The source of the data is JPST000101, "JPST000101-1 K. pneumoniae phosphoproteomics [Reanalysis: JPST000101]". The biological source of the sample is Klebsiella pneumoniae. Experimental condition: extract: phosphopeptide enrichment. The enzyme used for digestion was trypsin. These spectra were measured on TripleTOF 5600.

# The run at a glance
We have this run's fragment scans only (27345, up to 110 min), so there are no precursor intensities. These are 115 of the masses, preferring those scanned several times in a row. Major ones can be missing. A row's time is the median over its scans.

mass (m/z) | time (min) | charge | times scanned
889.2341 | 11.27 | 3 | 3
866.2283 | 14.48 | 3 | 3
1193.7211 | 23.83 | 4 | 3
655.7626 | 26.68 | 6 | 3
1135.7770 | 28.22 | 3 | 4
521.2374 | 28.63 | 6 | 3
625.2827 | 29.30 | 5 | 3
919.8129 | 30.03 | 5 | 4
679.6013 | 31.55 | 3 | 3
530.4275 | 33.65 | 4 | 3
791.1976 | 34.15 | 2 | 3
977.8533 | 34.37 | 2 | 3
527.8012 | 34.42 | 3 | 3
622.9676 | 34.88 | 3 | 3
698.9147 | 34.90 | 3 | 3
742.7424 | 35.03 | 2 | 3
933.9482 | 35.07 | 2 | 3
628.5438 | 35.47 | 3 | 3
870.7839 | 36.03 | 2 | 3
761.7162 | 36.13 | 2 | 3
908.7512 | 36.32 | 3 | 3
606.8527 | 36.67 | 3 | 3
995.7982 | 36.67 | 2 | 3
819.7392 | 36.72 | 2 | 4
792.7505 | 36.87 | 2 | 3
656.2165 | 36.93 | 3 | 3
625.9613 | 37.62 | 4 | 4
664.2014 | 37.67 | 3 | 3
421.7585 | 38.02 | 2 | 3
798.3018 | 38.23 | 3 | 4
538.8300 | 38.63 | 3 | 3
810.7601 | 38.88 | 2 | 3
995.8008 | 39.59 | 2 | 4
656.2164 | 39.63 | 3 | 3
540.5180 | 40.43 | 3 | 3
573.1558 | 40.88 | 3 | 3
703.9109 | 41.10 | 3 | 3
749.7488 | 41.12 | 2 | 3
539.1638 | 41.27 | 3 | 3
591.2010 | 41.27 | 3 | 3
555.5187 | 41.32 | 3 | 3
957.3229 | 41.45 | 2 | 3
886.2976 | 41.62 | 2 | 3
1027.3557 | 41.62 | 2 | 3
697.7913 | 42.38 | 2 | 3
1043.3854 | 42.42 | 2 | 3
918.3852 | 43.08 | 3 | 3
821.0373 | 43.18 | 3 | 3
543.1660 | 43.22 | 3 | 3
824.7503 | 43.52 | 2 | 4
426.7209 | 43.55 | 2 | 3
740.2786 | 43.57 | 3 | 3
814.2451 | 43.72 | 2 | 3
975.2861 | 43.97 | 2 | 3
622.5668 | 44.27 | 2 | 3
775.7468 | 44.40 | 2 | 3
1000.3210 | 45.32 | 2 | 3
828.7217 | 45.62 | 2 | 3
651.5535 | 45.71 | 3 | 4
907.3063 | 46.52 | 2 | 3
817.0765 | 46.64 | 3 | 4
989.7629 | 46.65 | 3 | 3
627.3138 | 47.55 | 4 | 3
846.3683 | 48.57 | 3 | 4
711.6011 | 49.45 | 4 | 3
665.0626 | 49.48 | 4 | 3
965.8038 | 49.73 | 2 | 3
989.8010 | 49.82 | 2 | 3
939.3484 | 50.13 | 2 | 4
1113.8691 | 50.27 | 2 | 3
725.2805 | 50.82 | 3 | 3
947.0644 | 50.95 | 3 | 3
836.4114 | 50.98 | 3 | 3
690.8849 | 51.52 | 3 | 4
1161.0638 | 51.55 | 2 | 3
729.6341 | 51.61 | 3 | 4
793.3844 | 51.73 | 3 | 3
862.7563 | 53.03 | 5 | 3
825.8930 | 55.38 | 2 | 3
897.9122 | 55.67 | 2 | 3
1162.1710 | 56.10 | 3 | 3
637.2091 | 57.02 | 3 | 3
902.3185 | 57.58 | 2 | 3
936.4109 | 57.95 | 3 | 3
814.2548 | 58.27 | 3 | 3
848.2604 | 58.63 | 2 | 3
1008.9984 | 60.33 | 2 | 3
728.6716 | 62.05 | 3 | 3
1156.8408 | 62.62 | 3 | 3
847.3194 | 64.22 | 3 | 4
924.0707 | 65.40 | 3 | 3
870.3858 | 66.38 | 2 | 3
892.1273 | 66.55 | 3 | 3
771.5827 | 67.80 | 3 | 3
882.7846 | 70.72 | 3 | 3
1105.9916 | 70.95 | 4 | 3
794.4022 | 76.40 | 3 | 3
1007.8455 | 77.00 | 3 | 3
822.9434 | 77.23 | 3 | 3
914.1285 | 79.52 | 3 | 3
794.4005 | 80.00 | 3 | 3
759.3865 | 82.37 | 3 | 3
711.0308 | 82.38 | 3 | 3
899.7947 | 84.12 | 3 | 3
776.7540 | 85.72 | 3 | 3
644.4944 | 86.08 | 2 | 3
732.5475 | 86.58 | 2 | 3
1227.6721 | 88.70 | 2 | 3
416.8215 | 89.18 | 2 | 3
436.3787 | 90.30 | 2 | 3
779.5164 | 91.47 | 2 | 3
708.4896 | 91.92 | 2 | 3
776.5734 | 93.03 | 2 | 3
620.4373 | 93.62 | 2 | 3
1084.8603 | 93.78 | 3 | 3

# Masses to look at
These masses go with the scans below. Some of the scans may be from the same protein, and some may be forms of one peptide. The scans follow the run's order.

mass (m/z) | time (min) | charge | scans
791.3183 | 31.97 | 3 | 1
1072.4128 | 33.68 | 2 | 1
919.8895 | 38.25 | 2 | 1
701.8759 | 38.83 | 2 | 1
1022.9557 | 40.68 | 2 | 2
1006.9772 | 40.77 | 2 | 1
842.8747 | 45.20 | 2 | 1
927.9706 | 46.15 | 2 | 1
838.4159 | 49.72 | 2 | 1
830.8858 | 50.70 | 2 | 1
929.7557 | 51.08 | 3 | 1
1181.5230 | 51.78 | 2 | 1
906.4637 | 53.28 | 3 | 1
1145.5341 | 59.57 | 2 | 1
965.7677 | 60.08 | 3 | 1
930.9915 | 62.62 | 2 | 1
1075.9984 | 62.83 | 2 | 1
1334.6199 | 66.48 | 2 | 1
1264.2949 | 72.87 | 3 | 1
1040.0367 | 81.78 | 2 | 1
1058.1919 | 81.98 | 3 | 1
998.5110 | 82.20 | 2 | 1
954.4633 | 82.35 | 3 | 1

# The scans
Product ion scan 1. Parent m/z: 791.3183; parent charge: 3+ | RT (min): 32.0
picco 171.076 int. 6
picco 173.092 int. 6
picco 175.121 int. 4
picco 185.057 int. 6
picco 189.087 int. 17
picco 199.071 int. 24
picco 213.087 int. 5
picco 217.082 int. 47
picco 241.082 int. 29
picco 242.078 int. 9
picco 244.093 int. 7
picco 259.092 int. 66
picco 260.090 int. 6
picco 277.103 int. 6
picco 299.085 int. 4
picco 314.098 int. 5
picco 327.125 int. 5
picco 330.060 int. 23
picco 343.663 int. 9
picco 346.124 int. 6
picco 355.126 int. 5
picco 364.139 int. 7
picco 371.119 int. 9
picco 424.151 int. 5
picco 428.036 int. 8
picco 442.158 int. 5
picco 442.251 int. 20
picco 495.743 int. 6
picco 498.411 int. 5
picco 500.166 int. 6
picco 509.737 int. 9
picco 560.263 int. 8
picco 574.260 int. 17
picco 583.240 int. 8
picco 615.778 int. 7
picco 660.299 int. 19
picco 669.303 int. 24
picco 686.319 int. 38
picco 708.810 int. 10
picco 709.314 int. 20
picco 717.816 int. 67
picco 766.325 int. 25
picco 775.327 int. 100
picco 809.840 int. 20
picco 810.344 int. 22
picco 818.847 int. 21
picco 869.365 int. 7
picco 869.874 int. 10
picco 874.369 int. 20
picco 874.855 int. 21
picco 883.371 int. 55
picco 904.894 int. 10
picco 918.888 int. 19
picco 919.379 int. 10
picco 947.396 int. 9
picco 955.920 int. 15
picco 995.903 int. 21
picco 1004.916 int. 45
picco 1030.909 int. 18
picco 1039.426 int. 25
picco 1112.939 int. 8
Proposed sequence: ERREDFANETADDSEAGDSEE [firm]
Source protein: Small ribosomal subunit protein bS6 (rpsF, A6THB1)
Fragment annotation: 277.103 -> y2 +EE; 364.139 -> y3 +S; 442.251 -> b3 +ERR; 686.319 -> b5 +ED; 343.663 -> b5²⁺; 509.737 -> b8²⁺ +FAN; 574.260 -> b9²⁺ +E; 660.299 -> b11²⁺ +TA; 717.816 -> b12²⁺ +D; 775.327 -> b13²⁺ +D; 818.847 -> b14²⁺ +S; 883.371 -> b15²⁺ +E; 918.888 -> b16²⁺ +A; 947.396 -> b17²⁺ +G; 1004.916 -> b18²⁺ +D; 1112.939 -> b20²⁺ +SE; 259.092 -> y2-H2O; 346.124 -> y3-H2O; 669.303 -> b5-NH3; 615.778 -> b10-H2O²⁺; 708.810 -> b12-H2O²⁺; 709.314 -> b12-NH3²⁺; 766.325 -> b13-H2O²⁺; 809.840 -> b14-H2O²⁺; 810.344 -> b14-NH3²⁺; 874.369 -> b15-H2O²⁺; 874.855 -> b15-NH3²⁺; 995.903 -> b18-H2O²⁺; 1039.426 -> b19-H2O²⁺; 173.092 -> internal TA; 189.087 -> internal SE-CO; 199.071 -> internal SE-H2O; 217.082 -> internal SE; 242.078 -> internal GDS-H2O; 244.093 -> internal NE; 260.090 -> internal GDS

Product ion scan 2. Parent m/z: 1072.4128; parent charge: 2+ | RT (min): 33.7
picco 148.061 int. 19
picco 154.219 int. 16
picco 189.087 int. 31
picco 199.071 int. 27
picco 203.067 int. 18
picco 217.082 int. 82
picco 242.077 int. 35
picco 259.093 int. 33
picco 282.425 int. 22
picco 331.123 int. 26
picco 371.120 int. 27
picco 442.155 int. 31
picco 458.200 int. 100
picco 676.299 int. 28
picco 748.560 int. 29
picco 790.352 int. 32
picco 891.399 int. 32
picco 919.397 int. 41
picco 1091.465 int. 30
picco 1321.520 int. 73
Proposed sequence: (cam)-REDFANETADDSEAGDSEE [tentative]
Source protein: Small ribosomal subunit protein bS6 (rpsF, A6THB1), if the peptide is right
Fragment annotation: 148.061 -> y1 +E; 458.200 -> b3 +(cam)-RED; 676.299 -> b5 +FA; 790.352 -> b6 +N; 919.397 -> b7 +E; 1091.465 -> b9 +TA; 1321.520 -> b11 +DD; 259.093 -> y2-H2O; 891.399 -> a7; 189.087 -> internal SE-CO; 199.071 -> internal SE-H2O; 203.067 -> internal DS; 217.082 -> internal SE; 331.123 -> internal AGDS

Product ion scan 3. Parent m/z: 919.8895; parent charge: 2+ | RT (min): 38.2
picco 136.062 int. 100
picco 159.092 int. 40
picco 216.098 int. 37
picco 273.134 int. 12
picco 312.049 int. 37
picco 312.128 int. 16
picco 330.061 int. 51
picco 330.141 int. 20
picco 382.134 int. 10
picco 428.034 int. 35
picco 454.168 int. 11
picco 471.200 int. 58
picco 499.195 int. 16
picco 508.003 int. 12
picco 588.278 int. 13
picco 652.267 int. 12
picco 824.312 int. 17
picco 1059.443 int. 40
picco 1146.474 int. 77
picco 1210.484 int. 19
Proposed sequence: QSNWLSGQNGDEGGSM(ox)R [good]
Source protein: Membrane protein (KPZU09_46710, A0A8D6JP39)
Fragment annotation: 652.267 -> y6; 824.312 -> y8 +GD; 1210.484 -> y12; 216.098 -> b2 +QS; 330.141 -> b3 +N; 1059.443 -> y11-CH4SO; 1146.474 -> y12-CH4SO; 312.128 -> b3-H2O; 499.195 -> b4-NH3; 159.092 -> Imm-W

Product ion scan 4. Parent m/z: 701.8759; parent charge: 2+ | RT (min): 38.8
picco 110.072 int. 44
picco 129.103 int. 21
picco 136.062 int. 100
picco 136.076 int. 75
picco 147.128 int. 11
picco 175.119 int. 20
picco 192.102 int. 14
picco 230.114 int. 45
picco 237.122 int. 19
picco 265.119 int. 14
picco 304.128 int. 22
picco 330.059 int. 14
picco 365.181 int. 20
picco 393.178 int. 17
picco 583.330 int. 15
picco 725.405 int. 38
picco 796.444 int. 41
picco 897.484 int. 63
Proposed sequence: YTGAITAAAGTIHR [firm]
Source protein: Small ribosomal subunit protein bS6 (rpsF, A6THB1)
Fragment annotation: 175.119 -> y1 +R; 583.330 -> y5; 725.405 -> y7 +AA; 796.444 -> y8 +A; 897.484 -> y9 +T; 265.119 -> b2 +YT; 393.178 -> b4 +GA; 304.128 -> b3-H2O; 237.122 -> a2; 365.181 -> a4; 230.114 -> internal TGA; 110.072 -> Imm-H; 136.076 -> Imm-Y

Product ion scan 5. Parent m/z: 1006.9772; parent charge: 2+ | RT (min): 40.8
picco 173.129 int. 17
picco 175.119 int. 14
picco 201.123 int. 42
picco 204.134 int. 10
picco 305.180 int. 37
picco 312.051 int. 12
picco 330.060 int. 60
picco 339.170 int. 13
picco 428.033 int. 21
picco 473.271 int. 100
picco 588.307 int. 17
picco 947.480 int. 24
Proposed sequence: TVISSSNETM(ox)PVYDPATGK [good]
Source protein: methylmalonate-semialdehyde dehydrogenase (CoA acylating) (FXN67_11855, A0A5E6FL54)
Fragment annotation: 204.134 -> y2 +GK; 305.180 -> y3 +T; 473.271 -> y5 +PA; 947.480 -> y9; 201.123 -> b2 +TV; 173.129 -> a2

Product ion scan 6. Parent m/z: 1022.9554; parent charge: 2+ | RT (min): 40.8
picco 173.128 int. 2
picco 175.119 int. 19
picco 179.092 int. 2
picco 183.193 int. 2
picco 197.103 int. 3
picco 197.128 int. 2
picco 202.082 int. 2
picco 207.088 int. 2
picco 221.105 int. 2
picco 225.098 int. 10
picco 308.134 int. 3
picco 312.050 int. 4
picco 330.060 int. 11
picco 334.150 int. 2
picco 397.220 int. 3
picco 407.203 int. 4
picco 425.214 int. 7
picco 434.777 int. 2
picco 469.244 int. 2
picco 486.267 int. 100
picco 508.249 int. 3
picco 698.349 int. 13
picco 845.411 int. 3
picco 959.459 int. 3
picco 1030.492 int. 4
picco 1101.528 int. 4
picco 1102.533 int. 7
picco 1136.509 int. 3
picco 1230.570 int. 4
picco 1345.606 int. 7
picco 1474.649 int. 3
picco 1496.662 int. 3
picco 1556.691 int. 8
Proposed sequence: TVSHM(ox)QDEAANFPDPVDR [firm]
Source protein: RNA polymerase-binding transcription factor DksA (dksA, A0A377TLM7)
Fragment annotation: 175.119 -> y1 +R; 486.267 -> y4 +PVD; 698.349 -> y6 +PD; 845.411 -> y7 +F; 959.459 -> y8 +N; 1030.492 -> y9 +A; 1101.528 -> y10 +A; 1230.570 -> y11 +E; 1345.606 -> y12 +D; 425.214 -> b4; 469.244 -> y4-NH3; 1556.691 -> y14-CH4SO; 407.203 -> b4-H2O; 508.249 -> b5-CH4SO; 173.128 -> a2; 397.220 -> a4; 197.103 -> internal SH-CO; 197.128 -> internal PV; 207.088 -> internal SH-H2O; 225.098 -> internal SH

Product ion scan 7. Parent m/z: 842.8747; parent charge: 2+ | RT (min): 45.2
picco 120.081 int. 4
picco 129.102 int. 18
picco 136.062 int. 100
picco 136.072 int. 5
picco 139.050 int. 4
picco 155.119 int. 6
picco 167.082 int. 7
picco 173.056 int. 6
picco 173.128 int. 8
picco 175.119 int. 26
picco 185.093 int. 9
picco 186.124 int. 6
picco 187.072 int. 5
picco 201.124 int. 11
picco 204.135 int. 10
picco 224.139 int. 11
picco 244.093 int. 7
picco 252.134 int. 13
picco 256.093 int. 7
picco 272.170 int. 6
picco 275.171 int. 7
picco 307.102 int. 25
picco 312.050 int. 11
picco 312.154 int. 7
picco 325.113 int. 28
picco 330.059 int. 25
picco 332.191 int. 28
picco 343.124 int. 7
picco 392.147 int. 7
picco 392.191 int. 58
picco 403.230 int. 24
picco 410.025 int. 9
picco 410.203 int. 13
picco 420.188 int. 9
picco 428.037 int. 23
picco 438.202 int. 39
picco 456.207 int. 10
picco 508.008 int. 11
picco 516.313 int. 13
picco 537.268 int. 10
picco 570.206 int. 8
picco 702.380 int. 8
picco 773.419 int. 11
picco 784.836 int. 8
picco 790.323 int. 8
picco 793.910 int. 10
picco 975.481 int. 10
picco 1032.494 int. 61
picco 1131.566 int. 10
Proposed sequence: EGSS(ph)LVGSDAGELAGAGK [tentative] / EGS(ph)SLVGSDAGELAGAGK [tentative]
Localization is not certain.
Source protein: 4-hydroxy-tetrahydrodipicolinate reductase (dapB, P45415)
Fragment annotation (top candidate): 204.135 -> y2 +GK; 275.171 -> y3 +A; 332.191 -> y4 +G; 403.230 -> y5 +A; 516.313 -> y6 +L; 702.380 -> y8 +GE; 773.419 -> y9 +A; 975.481 -> y11 +SD; 1032.494 -> y12 +G; 1131.566 -> y13 +V; 187.072 -> b2 +EG; 129.102 -> y1-H2O; 186.124 -> y2-H2O; 256.093 -> b3-H2O; 343.124 -> b4-H3PO4; 456.207 -> b5-H3PO4; 244.093 -> internal DAG

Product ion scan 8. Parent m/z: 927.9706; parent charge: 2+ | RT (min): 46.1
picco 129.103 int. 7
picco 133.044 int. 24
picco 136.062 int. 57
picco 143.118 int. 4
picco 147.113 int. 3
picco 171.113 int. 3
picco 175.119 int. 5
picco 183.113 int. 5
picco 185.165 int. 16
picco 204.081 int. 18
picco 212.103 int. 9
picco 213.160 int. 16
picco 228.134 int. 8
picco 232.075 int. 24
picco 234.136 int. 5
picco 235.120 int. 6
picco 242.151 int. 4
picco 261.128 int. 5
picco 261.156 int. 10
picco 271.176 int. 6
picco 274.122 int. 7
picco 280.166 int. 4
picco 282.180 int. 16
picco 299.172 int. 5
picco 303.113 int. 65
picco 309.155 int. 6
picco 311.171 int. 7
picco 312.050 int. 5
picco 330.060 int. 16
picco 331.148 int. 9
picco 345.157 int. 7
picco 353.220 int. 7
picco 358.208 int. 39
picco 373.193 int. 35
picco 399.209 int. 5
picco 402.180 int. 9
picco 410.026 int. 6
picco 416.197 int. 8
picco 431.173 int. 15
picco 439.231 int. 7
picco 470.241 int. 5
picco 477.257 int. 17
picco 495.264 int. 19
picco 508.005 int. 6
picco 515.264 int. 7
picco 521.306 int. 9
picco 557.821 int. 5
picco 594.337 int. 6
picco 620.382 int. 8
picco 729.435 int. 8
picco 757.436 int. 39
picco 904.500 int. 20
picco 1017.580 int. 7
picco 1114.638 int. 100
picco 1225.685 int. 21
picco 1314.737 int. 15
Proposed sequence: VLC(cam)AAQPLS(ph)IQVHPNK [firm]
Source protein: Mannose-6-phosphate isomerase (manA, A0A483JRT4)
Fragment annotation: 147.113 -> y1 +K; 261.156 -> y2 +N; 358.208 -> y3 +P; 495.264 -> y4 +H; 594.337 -> y5 +V; 213.160 -> b2 +VL; 373.193 -> b3 +C(cam); 515.264 -> b5 +AA; 129.103 -> y1-H2O; 477.257 -> y4-H2O; 904.500 -> y8-H3PO4; 1017.580 -> y9-H3PO4; 1114.638 -> y10-H3PO4; 557.821 -> y10-H3PO4²⁺; 185.165 -> a2; 303.113 -> internal C(cam)AA; 345.157 -> internal LC(cam)A; 416.197 -> internal LC(cam)AA; 431.173 -> internal C(cam)AAQ; 133.044 -> Imm-C(cam)

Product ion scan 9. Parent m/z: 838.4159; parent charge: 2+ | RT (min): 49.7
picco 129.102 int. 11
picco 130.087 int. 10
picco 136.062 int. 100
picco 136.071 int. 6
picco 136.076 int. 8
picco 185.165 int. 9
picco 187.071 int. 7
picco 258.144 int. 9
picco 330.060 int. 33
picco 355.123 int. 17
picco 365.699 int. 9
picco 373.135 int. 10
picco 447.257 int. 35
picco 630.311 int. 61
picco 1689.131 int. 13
Proposed sequence: EGADVAINYLPEEQK [tentative]
Source protein: Uncharacterized oxidoreductase YghA (LS45_10110, A0AAJ5AUK8), if the peptide is right
Fragment annotation: 630.311 -> y5; 187.071 -> b2 +EG; 373.135 -> b4 +AD; 129.102 -> y1-H2O; 130.087 -> y1-NH3; 258.144 -> y2-NH3; 355.123 -> b4-H2O; 136.076 -> Imm-Y

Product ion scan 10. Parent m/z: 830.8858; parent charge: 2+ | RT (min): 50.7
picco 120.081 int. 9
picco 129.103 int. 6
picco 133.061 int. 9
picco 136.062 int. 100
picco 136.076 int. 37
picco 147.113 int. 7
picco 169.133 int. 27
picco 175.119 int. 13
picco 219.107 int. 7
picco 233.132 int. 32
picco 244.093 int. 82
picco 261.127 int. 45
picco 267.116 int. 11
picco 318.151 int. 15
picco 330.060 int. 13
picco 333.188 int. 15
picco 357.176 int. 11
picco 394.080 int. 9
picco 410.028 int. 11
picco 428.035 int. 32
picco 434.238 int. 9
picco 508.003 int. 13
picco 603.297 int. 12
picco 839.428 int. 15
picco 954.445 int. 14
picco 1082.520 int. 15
Proposed sequence: M(ox)LGFNQDEYLTSAR [firm]
Source protein: SIS domain-containing protein (ETE82_15245, A0A483FSH7)
Fragment annotation: 175.119 -> y1 +R; 333.188 -> y3 +SA; 434.238 -> y4 +T; 839.428 -> y7 +EYL; 954.445 -> y8 +D; 1082.520 -> y9 +Q; 261.127 -> b2 +M(ox)L; 318.151 -> b3 +G; 233.132 -> a2; 120.081 -> Imm-F; 136.076 -> Imm-Y

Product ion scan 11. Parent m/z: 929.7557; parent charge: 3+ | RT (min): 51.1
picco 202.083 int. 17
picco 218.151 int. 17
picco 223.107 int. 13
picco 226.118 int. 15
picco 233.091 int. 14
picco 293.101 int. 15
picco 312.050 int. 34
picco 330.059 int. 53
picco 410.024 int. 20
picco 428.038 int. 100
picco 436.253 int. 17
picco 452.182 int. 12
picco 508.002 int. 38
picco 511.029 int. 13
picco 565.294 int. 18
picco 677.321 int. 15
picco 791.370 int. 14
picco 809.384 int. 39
Proposed sequence: YSSNIALM(ox)C(cam)GSGC(cam)AGAHQELVEFAAK [tentative]
Source protein: Pyruvate dehydrogenase [ubiquinone] (poxB, A0A377XYK7), if the peptide is right
Fragment annotation: 218.151 -> y2 +AK; 436.253 -> y4 +FA; 565.294 -> y5 +E; 452.182 -> b4; 233.091 -> b2-H2O; 223.107 -> a2

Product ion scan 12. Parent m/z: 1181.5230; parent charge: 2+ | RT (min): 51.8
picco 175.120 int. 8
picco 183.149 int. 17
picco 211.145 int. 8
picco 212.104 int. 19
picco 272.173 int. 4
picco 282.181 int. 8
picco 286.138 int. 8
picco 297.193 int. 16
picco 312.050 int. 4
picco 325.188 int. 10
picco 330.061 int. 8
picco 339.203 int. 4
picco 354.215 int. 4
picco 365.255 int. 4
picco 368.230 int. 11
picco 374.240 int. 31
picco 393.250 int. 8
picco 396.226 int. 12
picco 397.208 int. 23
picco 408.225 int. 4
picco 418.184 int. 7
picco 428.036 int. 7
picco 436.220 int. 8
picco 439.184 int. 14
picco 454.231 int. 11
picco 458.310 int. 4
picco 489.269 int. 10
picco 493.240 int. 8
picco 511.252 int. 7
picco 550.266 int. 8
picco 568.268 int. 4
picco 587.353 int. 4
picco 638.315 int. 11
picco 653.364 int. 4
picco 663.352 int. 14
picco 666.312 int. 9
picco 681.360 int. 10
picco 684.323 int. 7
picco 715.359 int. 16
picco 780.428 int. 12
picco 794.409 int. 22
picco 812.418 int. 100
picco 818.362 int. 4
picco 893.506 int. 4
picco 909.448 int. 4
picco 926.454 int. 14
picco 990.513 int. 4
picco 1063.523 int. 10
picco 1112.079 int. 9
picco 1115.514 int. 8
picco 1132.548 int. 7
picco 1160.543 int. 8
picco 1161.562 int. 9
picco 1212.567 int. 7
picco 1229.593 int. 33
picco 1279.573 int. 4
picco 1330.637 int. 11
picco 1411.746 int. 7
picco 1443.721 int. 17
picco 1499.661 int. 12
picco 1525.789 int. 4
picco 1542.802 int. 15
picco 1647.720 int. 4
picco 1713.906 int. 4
Proposed sequence: KVEDEDFGYC(cam)ESC(cam)GVEIGIR [good]
Source protein: RNA polymerase-binding transcription factor DksA (dksA, A0A377TLM7)
Fragment annotation: 175.120 -> y1 +R; 458.310 -> y4 +IGI; 587.353 -> y5 +E; 990.513 -> y9; 1279.573 -> y11 +C(cam)E; 1499.661 -> y13 +GY; 211.145 -> b2-NH3; 339.203 -> b3-H2O; 454.231 -> b4-H2O

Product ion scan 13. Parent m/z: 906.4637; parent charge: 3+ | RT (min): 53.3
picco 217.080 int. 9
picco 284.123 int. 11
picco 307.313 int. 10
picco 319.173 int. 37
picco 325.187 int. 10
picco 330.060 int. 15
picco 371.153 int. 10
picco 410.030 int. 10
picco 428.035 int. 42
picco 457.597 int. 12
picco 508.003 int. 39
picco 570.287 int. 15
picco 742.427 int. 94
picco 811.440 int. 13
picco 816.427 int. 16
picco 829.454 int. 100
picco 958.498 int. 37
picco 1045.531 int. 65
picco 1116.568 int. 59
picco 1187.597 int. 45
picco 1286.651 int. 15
Proposed sequence: GDQSLTLKPGESAFVAASESPVQVSGR [good]
Source protein: Mannose-6-phosphate isomerase (manA, A0A483JRT4)
Fragment annotation: 319.173 -> y3 +SGR; 742.427 -> y7; 829.454 -> y8 +S; 958.498 -> y9 +E; 1045.531 -> y10 +S; 1116.568 -> y11 +A; 1187.597 -> y12 +A; 811.440 -> y8-H2O; 217.080 -> internal ES; 284.123 -> internal PGE; 325.187 -> internal PVQ

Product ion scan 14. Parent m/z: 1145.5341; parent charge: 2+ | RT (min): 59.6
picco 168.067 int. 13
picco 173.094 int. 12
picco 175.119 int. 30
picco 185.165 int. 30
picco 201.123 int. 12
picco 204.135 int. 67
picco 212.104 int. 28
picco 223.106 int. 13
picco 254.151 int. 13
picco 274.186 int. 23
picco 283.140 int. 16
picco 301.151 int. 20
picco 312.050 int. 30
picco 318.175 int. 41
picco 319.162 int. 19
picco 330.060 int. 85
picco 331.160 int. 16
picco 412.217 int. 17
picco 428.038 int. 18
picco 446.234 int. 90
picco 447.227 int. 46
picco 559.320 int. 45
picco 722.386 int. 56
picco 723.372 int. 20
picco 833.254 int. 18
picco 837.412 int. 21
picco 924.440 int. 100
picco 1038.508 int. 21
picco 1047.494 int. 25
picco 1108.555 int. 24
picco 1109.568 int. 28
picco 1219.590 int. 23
Proposed sequence: VIGTATSES(ph)GAQAISDYLGANGK [tentative] / VIGTATS(ph)ESGAQAISDYLGANGK [speculative] / VIGTAT(ph)SESGAQAISDYLGANGK [speculative] / VIGT(ph)ATSESGAQAISDYLGANGK [speculative]
Localization is not certain.
Source protein: 3-oxoacyl-[acyl-carrier-protein] reductase (fabG, A6T7F3)
Fragment annotation (top candidate): 204.135 -> y2 +GK; 318.175 -> y3 +N; 446.234 -> y5 +GA; 559.320 -> y6 +L; 722.386 -> y7 +Y; 837.412 -> y8 +D; 924.440 -> y9 +S; 1108.555 -> y11 +AI; 301.151 -> y3-NH3; 1219.590 -> y12-NH3; 185.165 -> a2; 173.094 -> internal TA; 201.123 -> internal IS; 331.160 -> internal GTAT; 1109.568 -> y11 13C

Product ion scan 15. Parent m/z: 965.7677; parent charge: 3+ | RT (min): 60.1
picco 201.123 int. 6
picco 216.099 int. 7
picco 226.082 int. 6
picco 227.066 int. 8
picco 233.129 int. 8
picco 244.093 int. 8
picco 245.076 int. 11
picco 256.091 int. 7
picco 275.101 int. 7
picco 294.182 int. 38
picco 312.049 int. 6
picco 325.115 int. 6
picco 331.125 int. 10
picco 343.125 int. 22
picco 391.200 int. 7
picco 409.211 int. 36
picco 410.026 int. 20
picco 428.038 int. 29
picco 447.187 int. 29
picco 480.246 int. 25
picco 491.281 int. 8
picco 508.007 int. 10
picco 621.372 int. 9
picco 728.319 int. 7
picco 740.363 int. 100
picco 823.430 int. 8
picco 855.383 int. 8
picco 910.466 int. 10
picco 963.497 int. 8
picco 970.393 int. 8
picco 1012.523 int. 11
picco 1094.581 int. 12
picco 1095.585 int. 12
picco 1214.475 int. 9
Proposed sequence: DASSIVLHSALSQDEQDEDDPYADFK [good]
Source protein: Putative nucleoprotein/polynucleotide-associated enzyme (NCTC9617_06778, A0A060VKZ2)
Fragment annotation: 294.182 -> y2 +FK; 409.211 -> y3 +D; 480.246 -> y4 +A; 740.363 -> y6 +PY; 855.383 -> y7 +D; 1214.475 -> y10 +DED; 823.430 -> b8; 910.466 -> b9 +S; 1094.581 -> b11 +AL; 391.200 -> y3-H2O; 256.091 -> b3-H2O; 343.125 -> b4-H2O; 963.497 -> b10-H2O; 201.123 -> internal SI; 216.099 -> internal SQ; 227.066 -> internal DE-H2O; 244.093 -> internal QD; 245.076 -> internal DE; 331.125 -> internal SQD; 447.187 -> internal DPYA; 1095.585 -> b11 13C

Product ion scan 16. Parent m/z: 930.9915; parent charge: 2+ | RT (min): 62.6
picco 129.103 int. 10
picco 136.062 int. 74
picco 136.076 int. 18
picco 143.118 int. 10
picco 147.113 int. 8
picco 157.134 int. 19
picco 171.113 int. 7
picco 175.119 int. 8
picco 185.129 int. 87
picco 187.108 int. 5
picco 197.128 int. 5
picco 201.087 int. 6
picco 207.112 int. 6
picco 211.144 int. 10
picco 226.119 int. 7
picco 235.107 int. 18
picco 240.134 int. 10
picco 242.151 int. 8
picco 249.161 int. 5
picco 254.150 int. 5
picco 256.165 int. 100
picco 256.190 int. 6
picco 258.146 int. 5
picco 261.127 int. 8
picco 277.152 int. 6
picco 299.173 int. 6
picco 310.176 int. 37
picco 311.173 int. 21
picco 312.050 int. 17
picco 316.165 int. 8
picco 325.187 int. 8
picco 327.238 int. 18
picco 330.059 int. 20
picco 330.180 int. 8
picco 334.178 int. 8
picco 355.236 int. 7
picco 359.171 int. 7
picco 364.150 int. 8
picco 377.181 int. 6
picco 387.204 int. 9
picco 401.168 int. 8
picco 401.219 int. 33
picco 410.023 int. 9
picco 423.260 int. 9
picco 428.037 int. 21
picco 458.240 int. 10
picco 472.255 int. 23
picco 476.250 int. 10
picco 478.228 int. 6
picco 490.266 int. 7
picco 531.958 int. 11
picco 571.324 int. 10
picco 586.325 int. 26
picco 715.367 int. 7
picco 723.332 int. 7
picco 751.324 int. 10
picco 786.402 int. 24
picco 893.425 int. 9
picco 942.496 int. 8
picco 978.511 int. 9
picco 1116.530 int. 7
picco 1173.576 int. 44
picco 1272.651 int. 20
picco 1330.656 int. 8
Proposed sequence: IAAVSFVGSSGVAEYIYK [firm]
Source protein: methylmalonate-semialdehyde dehydrogenase (CoA acylating) (FXN67_11855, A0A5E6FL54)
Fragment annotation: 147.113 -> y1 +K; 310.176 -> y2 +Y; 423.260 -> y3 +I; 586.325 -> y4 +Y; 715.367 -> y5 +E; 786.402 -> y6 +A; 942.496 -> y8 +GV; 1173.576 -> y11 +GSS; 1272.651 -> y12 +V; 185.129 -> b2 +IA; 256.165 -> b3 +A; 355.236 -> b4 +V; 129.103 -> y1-H2O; 571.324 -> b6-H2O; 157.134 -> a2; 327.238 -> a4; 143.118 -> internal AV-CO; 171.113 -> internal AV; 187.108 -> internal VS; 201.087 -> internal AE; 207.112 -> internal SF-CO; 235.107 -> internal SF; 240.134 -> internal AVS-H2O; 242.151 -> internal AAV; 249.161 -> internal YI-CO; 258.146 -> internal AVS; 277.152 -> internal YI; 316.165 -> internal VSF-H2O; 334.178 -> internal VSF; 364.150 -> internal AEY; 136.076 -> Imm-Y

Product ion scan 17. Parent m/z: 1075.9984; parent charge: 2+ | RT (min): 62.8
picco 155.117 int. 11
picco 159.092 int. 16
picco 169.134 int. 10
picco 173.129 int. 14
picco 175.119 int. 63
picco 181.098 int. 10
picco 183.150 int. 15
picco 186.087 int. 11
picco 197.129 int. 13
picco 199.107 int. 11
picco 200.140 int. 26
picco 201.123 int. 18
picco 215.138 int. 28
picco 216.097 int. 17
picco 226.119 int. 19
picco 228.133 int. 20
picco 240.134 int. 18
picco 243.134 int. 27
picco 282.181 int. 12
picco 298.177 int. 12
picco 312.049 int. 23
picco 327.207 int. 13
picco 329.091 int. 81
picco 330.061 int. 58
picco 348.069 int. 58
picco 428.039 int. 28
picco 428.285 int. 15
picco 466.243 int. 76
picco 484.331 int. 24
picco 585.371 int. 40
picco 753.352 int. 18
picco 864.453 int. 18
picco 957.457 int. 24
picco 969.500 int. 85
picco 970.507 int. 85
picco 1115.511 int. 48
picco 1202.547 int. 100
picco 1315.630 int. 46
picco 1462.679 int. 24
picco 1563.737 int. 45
Proposed sequence: QGC(cam)IETFISGTGFATDYQR [firm]
Source protein: Putative NAGC-like transcriptional regulator (yajF, A0A486V6R9)
Fragment annotation: 175.119 -> y1 +R; 466.243 -> y3 +YQ; 753.352 -> y6 +ATD; 1115.511 -> y10; 1202.547 -> y11 +S; 1315.630 -> y12 +I; 1563.737 -> y14 +TF; 186.087 -> b2 +QG; 329.091 -> b3-NH3; 173.129 -> internal IS-CO; 201.123 -> internal IS; 215.138 -> internal IE-CO; 216.097 -> internal GTG; 243.134 -> internal IE

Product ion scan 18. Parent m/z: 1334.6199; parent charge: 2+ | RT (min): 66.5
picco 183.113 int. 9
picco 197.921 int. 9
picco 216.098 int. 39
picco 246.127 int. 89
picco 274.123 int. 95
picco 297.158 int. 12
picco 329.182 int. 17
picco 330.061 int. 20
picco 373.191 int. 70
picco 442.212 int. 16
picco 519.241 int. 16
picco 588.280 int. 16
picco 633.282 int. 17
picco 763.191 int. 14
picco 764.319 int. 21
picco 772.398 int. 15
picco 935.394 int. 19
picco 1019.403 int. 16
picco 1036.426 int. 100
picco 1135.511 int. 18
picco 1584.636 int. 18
Proposed sequence: C(cam)IVSQLAFADGEEIVTGNMNNEEK [good]
Source protein: Conserved hypothetical signal peptide protein (NCTC204_06892, A0A2X1Q645)
Fragment annotation: 519.241 -> y4; 633.282 -> y5 +N; 764.319 -> y6 +M; 935.394 -> y8 +GN; 1036.426 -> y9 +T; 1135.511 -> y10 +V; 274.123 -> b2 +C(cam)I; 373.191 -> b3 +V; 588.280 -> b5 +SQ; 772.398 -> b7 +LA; 1019.403 -> y9-NH3; 442.212 -> b4-H2O; 246.127 -> a2; 216.098 -> internal SQ; 329.182 -> internal SQL

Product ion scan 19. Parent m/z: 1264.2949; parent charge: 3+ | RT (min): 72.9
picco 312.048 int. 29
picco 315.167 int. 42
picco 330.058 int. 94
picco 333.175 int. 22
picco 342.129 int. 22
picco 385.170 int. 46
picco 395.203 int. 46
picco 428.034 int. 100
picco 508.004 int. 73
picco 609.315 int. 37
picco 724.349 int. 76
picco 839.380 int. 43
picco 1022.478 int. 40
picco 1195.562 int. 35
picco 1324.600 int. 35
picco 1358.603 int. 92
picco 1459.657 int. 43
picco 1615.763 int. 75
Proposed sequence: KLPTADLEDDRPSLPDEVALGVTYENIDDYLEGK [tentative]
Source protein: NH(3)-dependent NAD(+) synthetase (nadE_1, A0A2X3F194), if the peptide is right
Fragment annotation: 333.175 -> y3 +EGK; 609.315 -> y5 +YL; 724.349 -> y6 +D; 839.380 -> y7 +D; 1195.562 -> y10 +ENI; 1358.603 -> y11 +Y; 1459.657 -> y12 +T; 1615.763 -> y14 +GV; 315.167 -> y3-H2O; 342.129 -> internal PDE; 385.170 -> internal PTAD

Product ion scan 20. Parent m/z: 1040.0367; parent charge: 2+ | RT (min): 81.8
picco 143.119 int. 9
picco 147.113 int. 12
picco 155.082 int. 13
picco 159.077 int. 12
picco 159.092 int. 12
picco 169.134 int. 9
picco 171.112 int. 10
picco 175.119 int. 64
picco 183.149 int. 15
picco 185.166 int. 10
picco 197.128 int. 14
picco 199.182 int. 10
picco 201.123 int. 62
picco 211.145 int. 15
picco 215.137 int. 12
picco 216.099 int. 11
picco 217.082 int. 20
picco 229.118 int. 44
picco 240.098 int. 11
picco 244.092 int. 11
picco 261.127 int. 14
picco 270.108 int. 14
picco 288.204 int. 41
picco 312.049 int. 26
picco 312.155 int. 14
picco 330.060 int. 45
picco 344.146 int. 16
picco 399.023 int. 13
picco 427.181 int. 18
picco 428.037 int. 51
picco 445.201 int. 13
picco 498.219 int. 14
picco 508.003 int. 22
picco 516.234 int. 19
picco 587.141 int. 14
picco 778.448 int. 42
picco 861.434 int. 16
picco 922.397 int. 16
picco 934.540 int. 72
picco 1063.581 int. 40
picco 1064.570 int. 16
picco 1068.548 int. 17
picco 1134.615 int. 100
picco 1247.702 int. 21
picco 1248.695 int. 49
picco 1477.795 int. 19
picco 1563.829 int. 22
Proposed sequence: DLDTASTQLAEGVYEVVLR [firm]
Source protein: Protein-export protein SecB (secB, A6TFK4)
Fragment annotation: 175.119 -> y1 +R; 288.204 -> y2 +L; 778.448 -> y6; 934.540 -> y8 +GV; 1063.581 -> y9 +E; 1134.615 -> y10 +A; 1247.702 -> y11 +L; 1563.829 -> y14 +STQ; 229.118 -> b2 +DL; 344.146 -> b3 +D; 516.234 -> b5 +TA; 427.181 -> b4-H2O; 498.219 -> b5-H2O; 201.123 -> a2; 159.077 -> internal AS; 217.082 -> internal DT

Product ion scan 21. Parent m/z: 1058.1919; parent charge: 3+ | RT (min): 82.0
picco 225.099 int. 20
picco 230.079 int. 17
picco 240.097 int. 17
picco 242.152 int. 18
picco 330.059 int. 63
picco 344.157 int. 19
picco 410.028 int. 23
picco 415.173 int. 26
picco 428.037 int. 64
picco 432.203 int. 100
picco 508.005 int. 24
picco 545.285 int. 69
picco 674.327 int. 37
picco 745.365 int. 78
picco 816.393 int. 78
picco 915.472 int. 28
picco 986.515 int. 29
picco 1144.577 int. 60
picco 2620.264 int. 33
Proposed sequence: LVATQYHQADNMTDALAALSAAVAAELPC(cam)R with an M+1 precursor [fair]
Source protein: Aminopeptidase N (pepN, A0ABD7NIW8), if the peptide is right
Fragment annotation: 432.203 -> y3 +PC(cam)R; 545.285 -> y4 +L; 674.327 -> y5 +E; 745.365 -> y6 +A; 915.472 -> y8 +VA; 986.515 -> y9 +A; 1144.577 -> y11 +SA; 415.173 -> y3-NH3; 230.079 -> internal DN

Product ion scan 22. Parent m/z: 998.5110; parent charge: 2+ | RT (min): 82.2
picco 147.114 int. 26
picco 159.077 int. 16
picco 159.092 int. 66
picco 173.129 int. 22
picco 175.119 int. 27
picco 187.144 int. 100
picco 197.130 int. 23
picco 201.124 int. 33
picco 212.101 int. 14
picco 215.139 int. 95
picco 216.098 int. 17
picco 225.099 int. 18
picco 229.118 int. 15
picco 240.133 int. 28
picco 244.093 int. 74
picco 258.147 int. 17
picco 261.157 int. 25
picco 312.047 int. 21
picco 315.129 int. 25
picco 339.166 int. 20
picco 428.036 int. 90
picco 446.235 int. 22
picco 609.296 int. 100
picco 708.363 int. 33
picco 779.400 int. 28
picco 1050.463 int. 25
Proposed sequence: TLANELADEFLAVYNANK [good]
Source protein: Aminopeptidase N (pepN, A0ABD7NIW8)
Fragment annotation: 147.114 -> y1 +K; 261.157 -> y2 +N; 446.235 -> y4 +NA; 609.296 -> y5 +Y; 708.363 -> y6 +V; 779.400 -> y7 +A; 215.139 -> b2 +TL; 197.130 -> b2-H2O; 187.144 -> a2; 216.098 -> internal NE-CO; 244.093 -> internal NE; 315.129 -> internal ANE

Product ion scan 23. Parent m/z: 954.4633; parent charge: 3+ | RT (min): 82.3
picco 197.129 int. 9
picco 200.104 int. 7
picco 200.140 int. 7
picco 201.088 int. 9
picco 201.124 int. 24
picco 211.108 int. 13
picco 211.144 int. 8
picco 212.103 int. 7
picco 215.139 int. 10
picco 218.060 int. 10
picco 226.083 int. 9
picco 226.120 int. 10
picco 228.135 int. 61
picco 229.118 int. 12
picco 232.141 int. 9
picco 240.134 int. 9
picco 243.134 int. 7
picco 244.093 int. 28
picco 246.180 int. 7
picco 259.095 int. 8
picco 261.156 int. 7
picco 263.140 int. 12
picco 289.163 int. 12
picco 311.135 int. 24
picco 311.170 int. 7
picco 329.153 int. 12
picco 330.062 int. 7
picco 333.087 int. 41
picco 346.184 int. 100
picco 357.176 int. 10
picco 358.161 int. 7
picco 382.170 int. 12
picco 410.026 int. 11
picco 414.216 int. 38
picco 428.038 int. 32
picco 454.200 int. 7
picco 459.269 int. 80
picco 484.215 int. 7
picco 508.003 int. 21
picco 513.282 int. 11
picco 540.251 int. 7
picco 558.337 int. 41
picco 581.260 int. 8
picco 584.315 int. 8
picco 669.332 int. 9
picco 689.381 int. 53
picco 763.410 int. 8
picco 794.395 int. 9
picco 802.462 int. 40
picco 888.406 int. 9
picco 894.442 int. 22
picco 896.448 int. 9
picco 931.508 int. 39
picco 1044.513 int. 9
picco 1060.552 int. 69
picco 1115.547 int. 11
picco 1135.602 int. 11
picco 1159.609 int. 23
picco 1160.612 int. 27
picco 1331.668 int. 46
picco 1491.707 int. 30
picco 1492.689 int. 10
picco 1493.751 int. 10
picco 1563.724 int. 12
Proposed sequence: VQWVSSVEEAIAAC(cam)GDVEEIMVIGGGR [firm]
Source protein: Dihydrofolate reductase (folA, A0A2X3D0G9)
Fragment annotation: 232.141 -> y2 +GR; 289.163 -> y3 +G; 346.184 -> y4 +G; 459.269 -> y5 +I; 558.337 -> y6 +V; 689.381 -> y7 +M; 802.462 -> y8 +I; 931.508 -> y9 +E; 1060.552 -> y10 +E; 1159.609 -> y11 +V; 1331.668 -> y13 +GD; 1491.707 -> y14 +C(cam); 228.135 -> b2 +VQ; 414.216 -> b3 +W; 513.282 -> b4 +V; 1044.513 -> b9; 1115.547 -> b10 +A; 329.153 -> y4-NH3; 211.108 -> b2-NH3; 669.332 -> b6-H2O; 200.140 -> a2; 201.088 -> internal EA; 201.124 -> internal VE-CO; 215.139 -> internal EI-CO; 218.060 -> internal C(cam)G; 229.118 -> internal VE; 243.134 -> internal EI; 259.095 -> internal EE; 333.087 -> internal C(cam)GD; 358.161 -> internal VEE; 1160.612 -> y11 13C

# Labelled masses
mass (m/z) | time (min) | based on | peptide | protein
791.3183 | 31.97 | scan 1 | ERREDFANETADDSEAGDSEE | rpsF
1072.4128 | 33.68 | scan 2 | (cam)-REDFANETADDSEAGDSEE (only a guess) | rpsF, if the peptide is right
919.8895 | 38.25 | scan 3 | QSNWLSGQNGDEGGSM(ox)R | Membrane protein (A0A8D6JP39)
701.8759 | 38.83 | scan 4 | YTGAITAAAGTIHR | rpsF
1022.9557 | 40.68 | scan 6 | TVSHM(ox)QDEAANFPDPVDR | dksA
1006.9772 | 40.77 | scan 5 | TVISSSNETM(ox)PVYDPATGK | methylmalonate-semialdehyde dehydrogenase (CoA acylating) (A0A5E6FL54)
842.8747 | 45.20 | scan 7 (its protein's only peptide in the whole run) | EGSS(ph)LVGSDAGELAGAGK (site uncertain) | dapB (rests on one peptide)
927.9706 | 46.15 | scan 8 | VLC(cam)AAQPLS(ph)IQVHPNK | manA
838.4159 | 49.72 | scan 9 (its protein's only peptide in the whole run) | EGADVAINYLPEEQK (uncertain) | Uncharacterized oxidoreductase YghA (A0AAJ5AUK8), if the peptide is right (rests on one peptide)
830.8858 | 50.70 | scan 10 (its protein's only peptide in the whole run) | M(ox)LGFNQDEYLTSAR | SIS domain-containing protein (A0A483FSH7) (rests on one peptide)
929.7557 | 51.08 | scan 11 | YSSNIALM(ox)C(cam)GSGC(cam)AGAHQELVEFAAK (uncertain) | poxB, if the peptide is right
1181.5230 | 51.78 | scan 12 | KVEDEDFGYC(cam)ESC(cam)GVEIGIR | dksA
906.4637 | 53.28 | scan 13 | GDQSLTLKPGESAFVAASESPVQVSGR | manA
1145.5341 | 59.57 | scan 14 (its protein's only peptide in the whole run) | VIGTATSES(ph)GAQAISDYLGANGK (site uncertain) | fabG (rests on one peptide)
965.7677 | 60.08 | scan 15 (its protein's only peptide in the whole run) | DASSIVLHSALSQDEQDEDDPYADFK | Putative nucleoprotein/polynucleotide-associated enzyme (A0A060VKZ2) (rests on one peptide)
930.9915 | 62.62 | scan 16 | IAAVSFVGSSGVAEYIYK | methylmalonate-semialdehyde dehydrogenase (CoA acylating) (A0A5E6FL54)
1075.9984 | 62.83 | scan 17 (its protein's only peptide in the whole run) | QGC(cam)IETFISGTGFATDYQR | yajF (rests on one peptide)
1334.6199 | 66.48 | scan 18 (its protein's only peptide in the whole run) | C(cam)IVSQLAFADGEEIVTGNMNNEEK | Conserved hypothetical signal peptide protein (A0A2X1Q645) (rests on one peptide)
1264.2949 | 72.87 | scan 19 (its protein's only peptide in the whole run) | KLPTADLEDDRPSLPDEVALGVTYENIDDYLEGK (uncertain) | NH(3)-dependent NAD(+) synthetase (A0A2X3F194), if the peptide is right (rests on one peptide)
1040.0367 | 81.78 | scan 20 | DLDTASTQLAEGVYEVVLR | secB
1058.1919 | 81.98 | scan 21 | LVATQYHQADNMTDALAALSAAVAAELPC(cam)R with an M+1 precursor (uncertain) | pepN, if the peptide is right
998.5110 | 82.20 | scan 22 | TLANELADEFLAVYNANK | pepN
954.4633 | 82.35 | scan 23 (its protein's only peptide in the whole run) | VQWVSSVEEAIAAC(cam)GDVEEIMVIGGGR | folA (rests on one peptide)

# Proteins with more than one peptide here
- Scans 1 and 4: 2 peptides of Small ribosomal subunit protein bS6 (rpsF, A6THB1). These scans cover residues 25-38 and 111-131 of its 131 residues. Scan 2 may belong here too.
- Scans 5 and 16: 2 peptides of methylmalonate-semialdehyde dehydrogenase (CoA acylating) (FXN67_11855, A0A5E6FL54). These scans cover residues 12-30 and 218-235 of its 501 residues.
- Scans 6 and 12: 2 peptides of RNA polymerase-binding transcription factor DksA (dksA, A0A377TLM7). These scans cover residues 39-56 and 86-105 of its 197 residues.
- Scans 8 and 13: 2 peptides of Mannose-6-phosphate isomerase (manA, A0A483JRT4). These scans cover residues 87-102 and 355-381 of its 392 residues.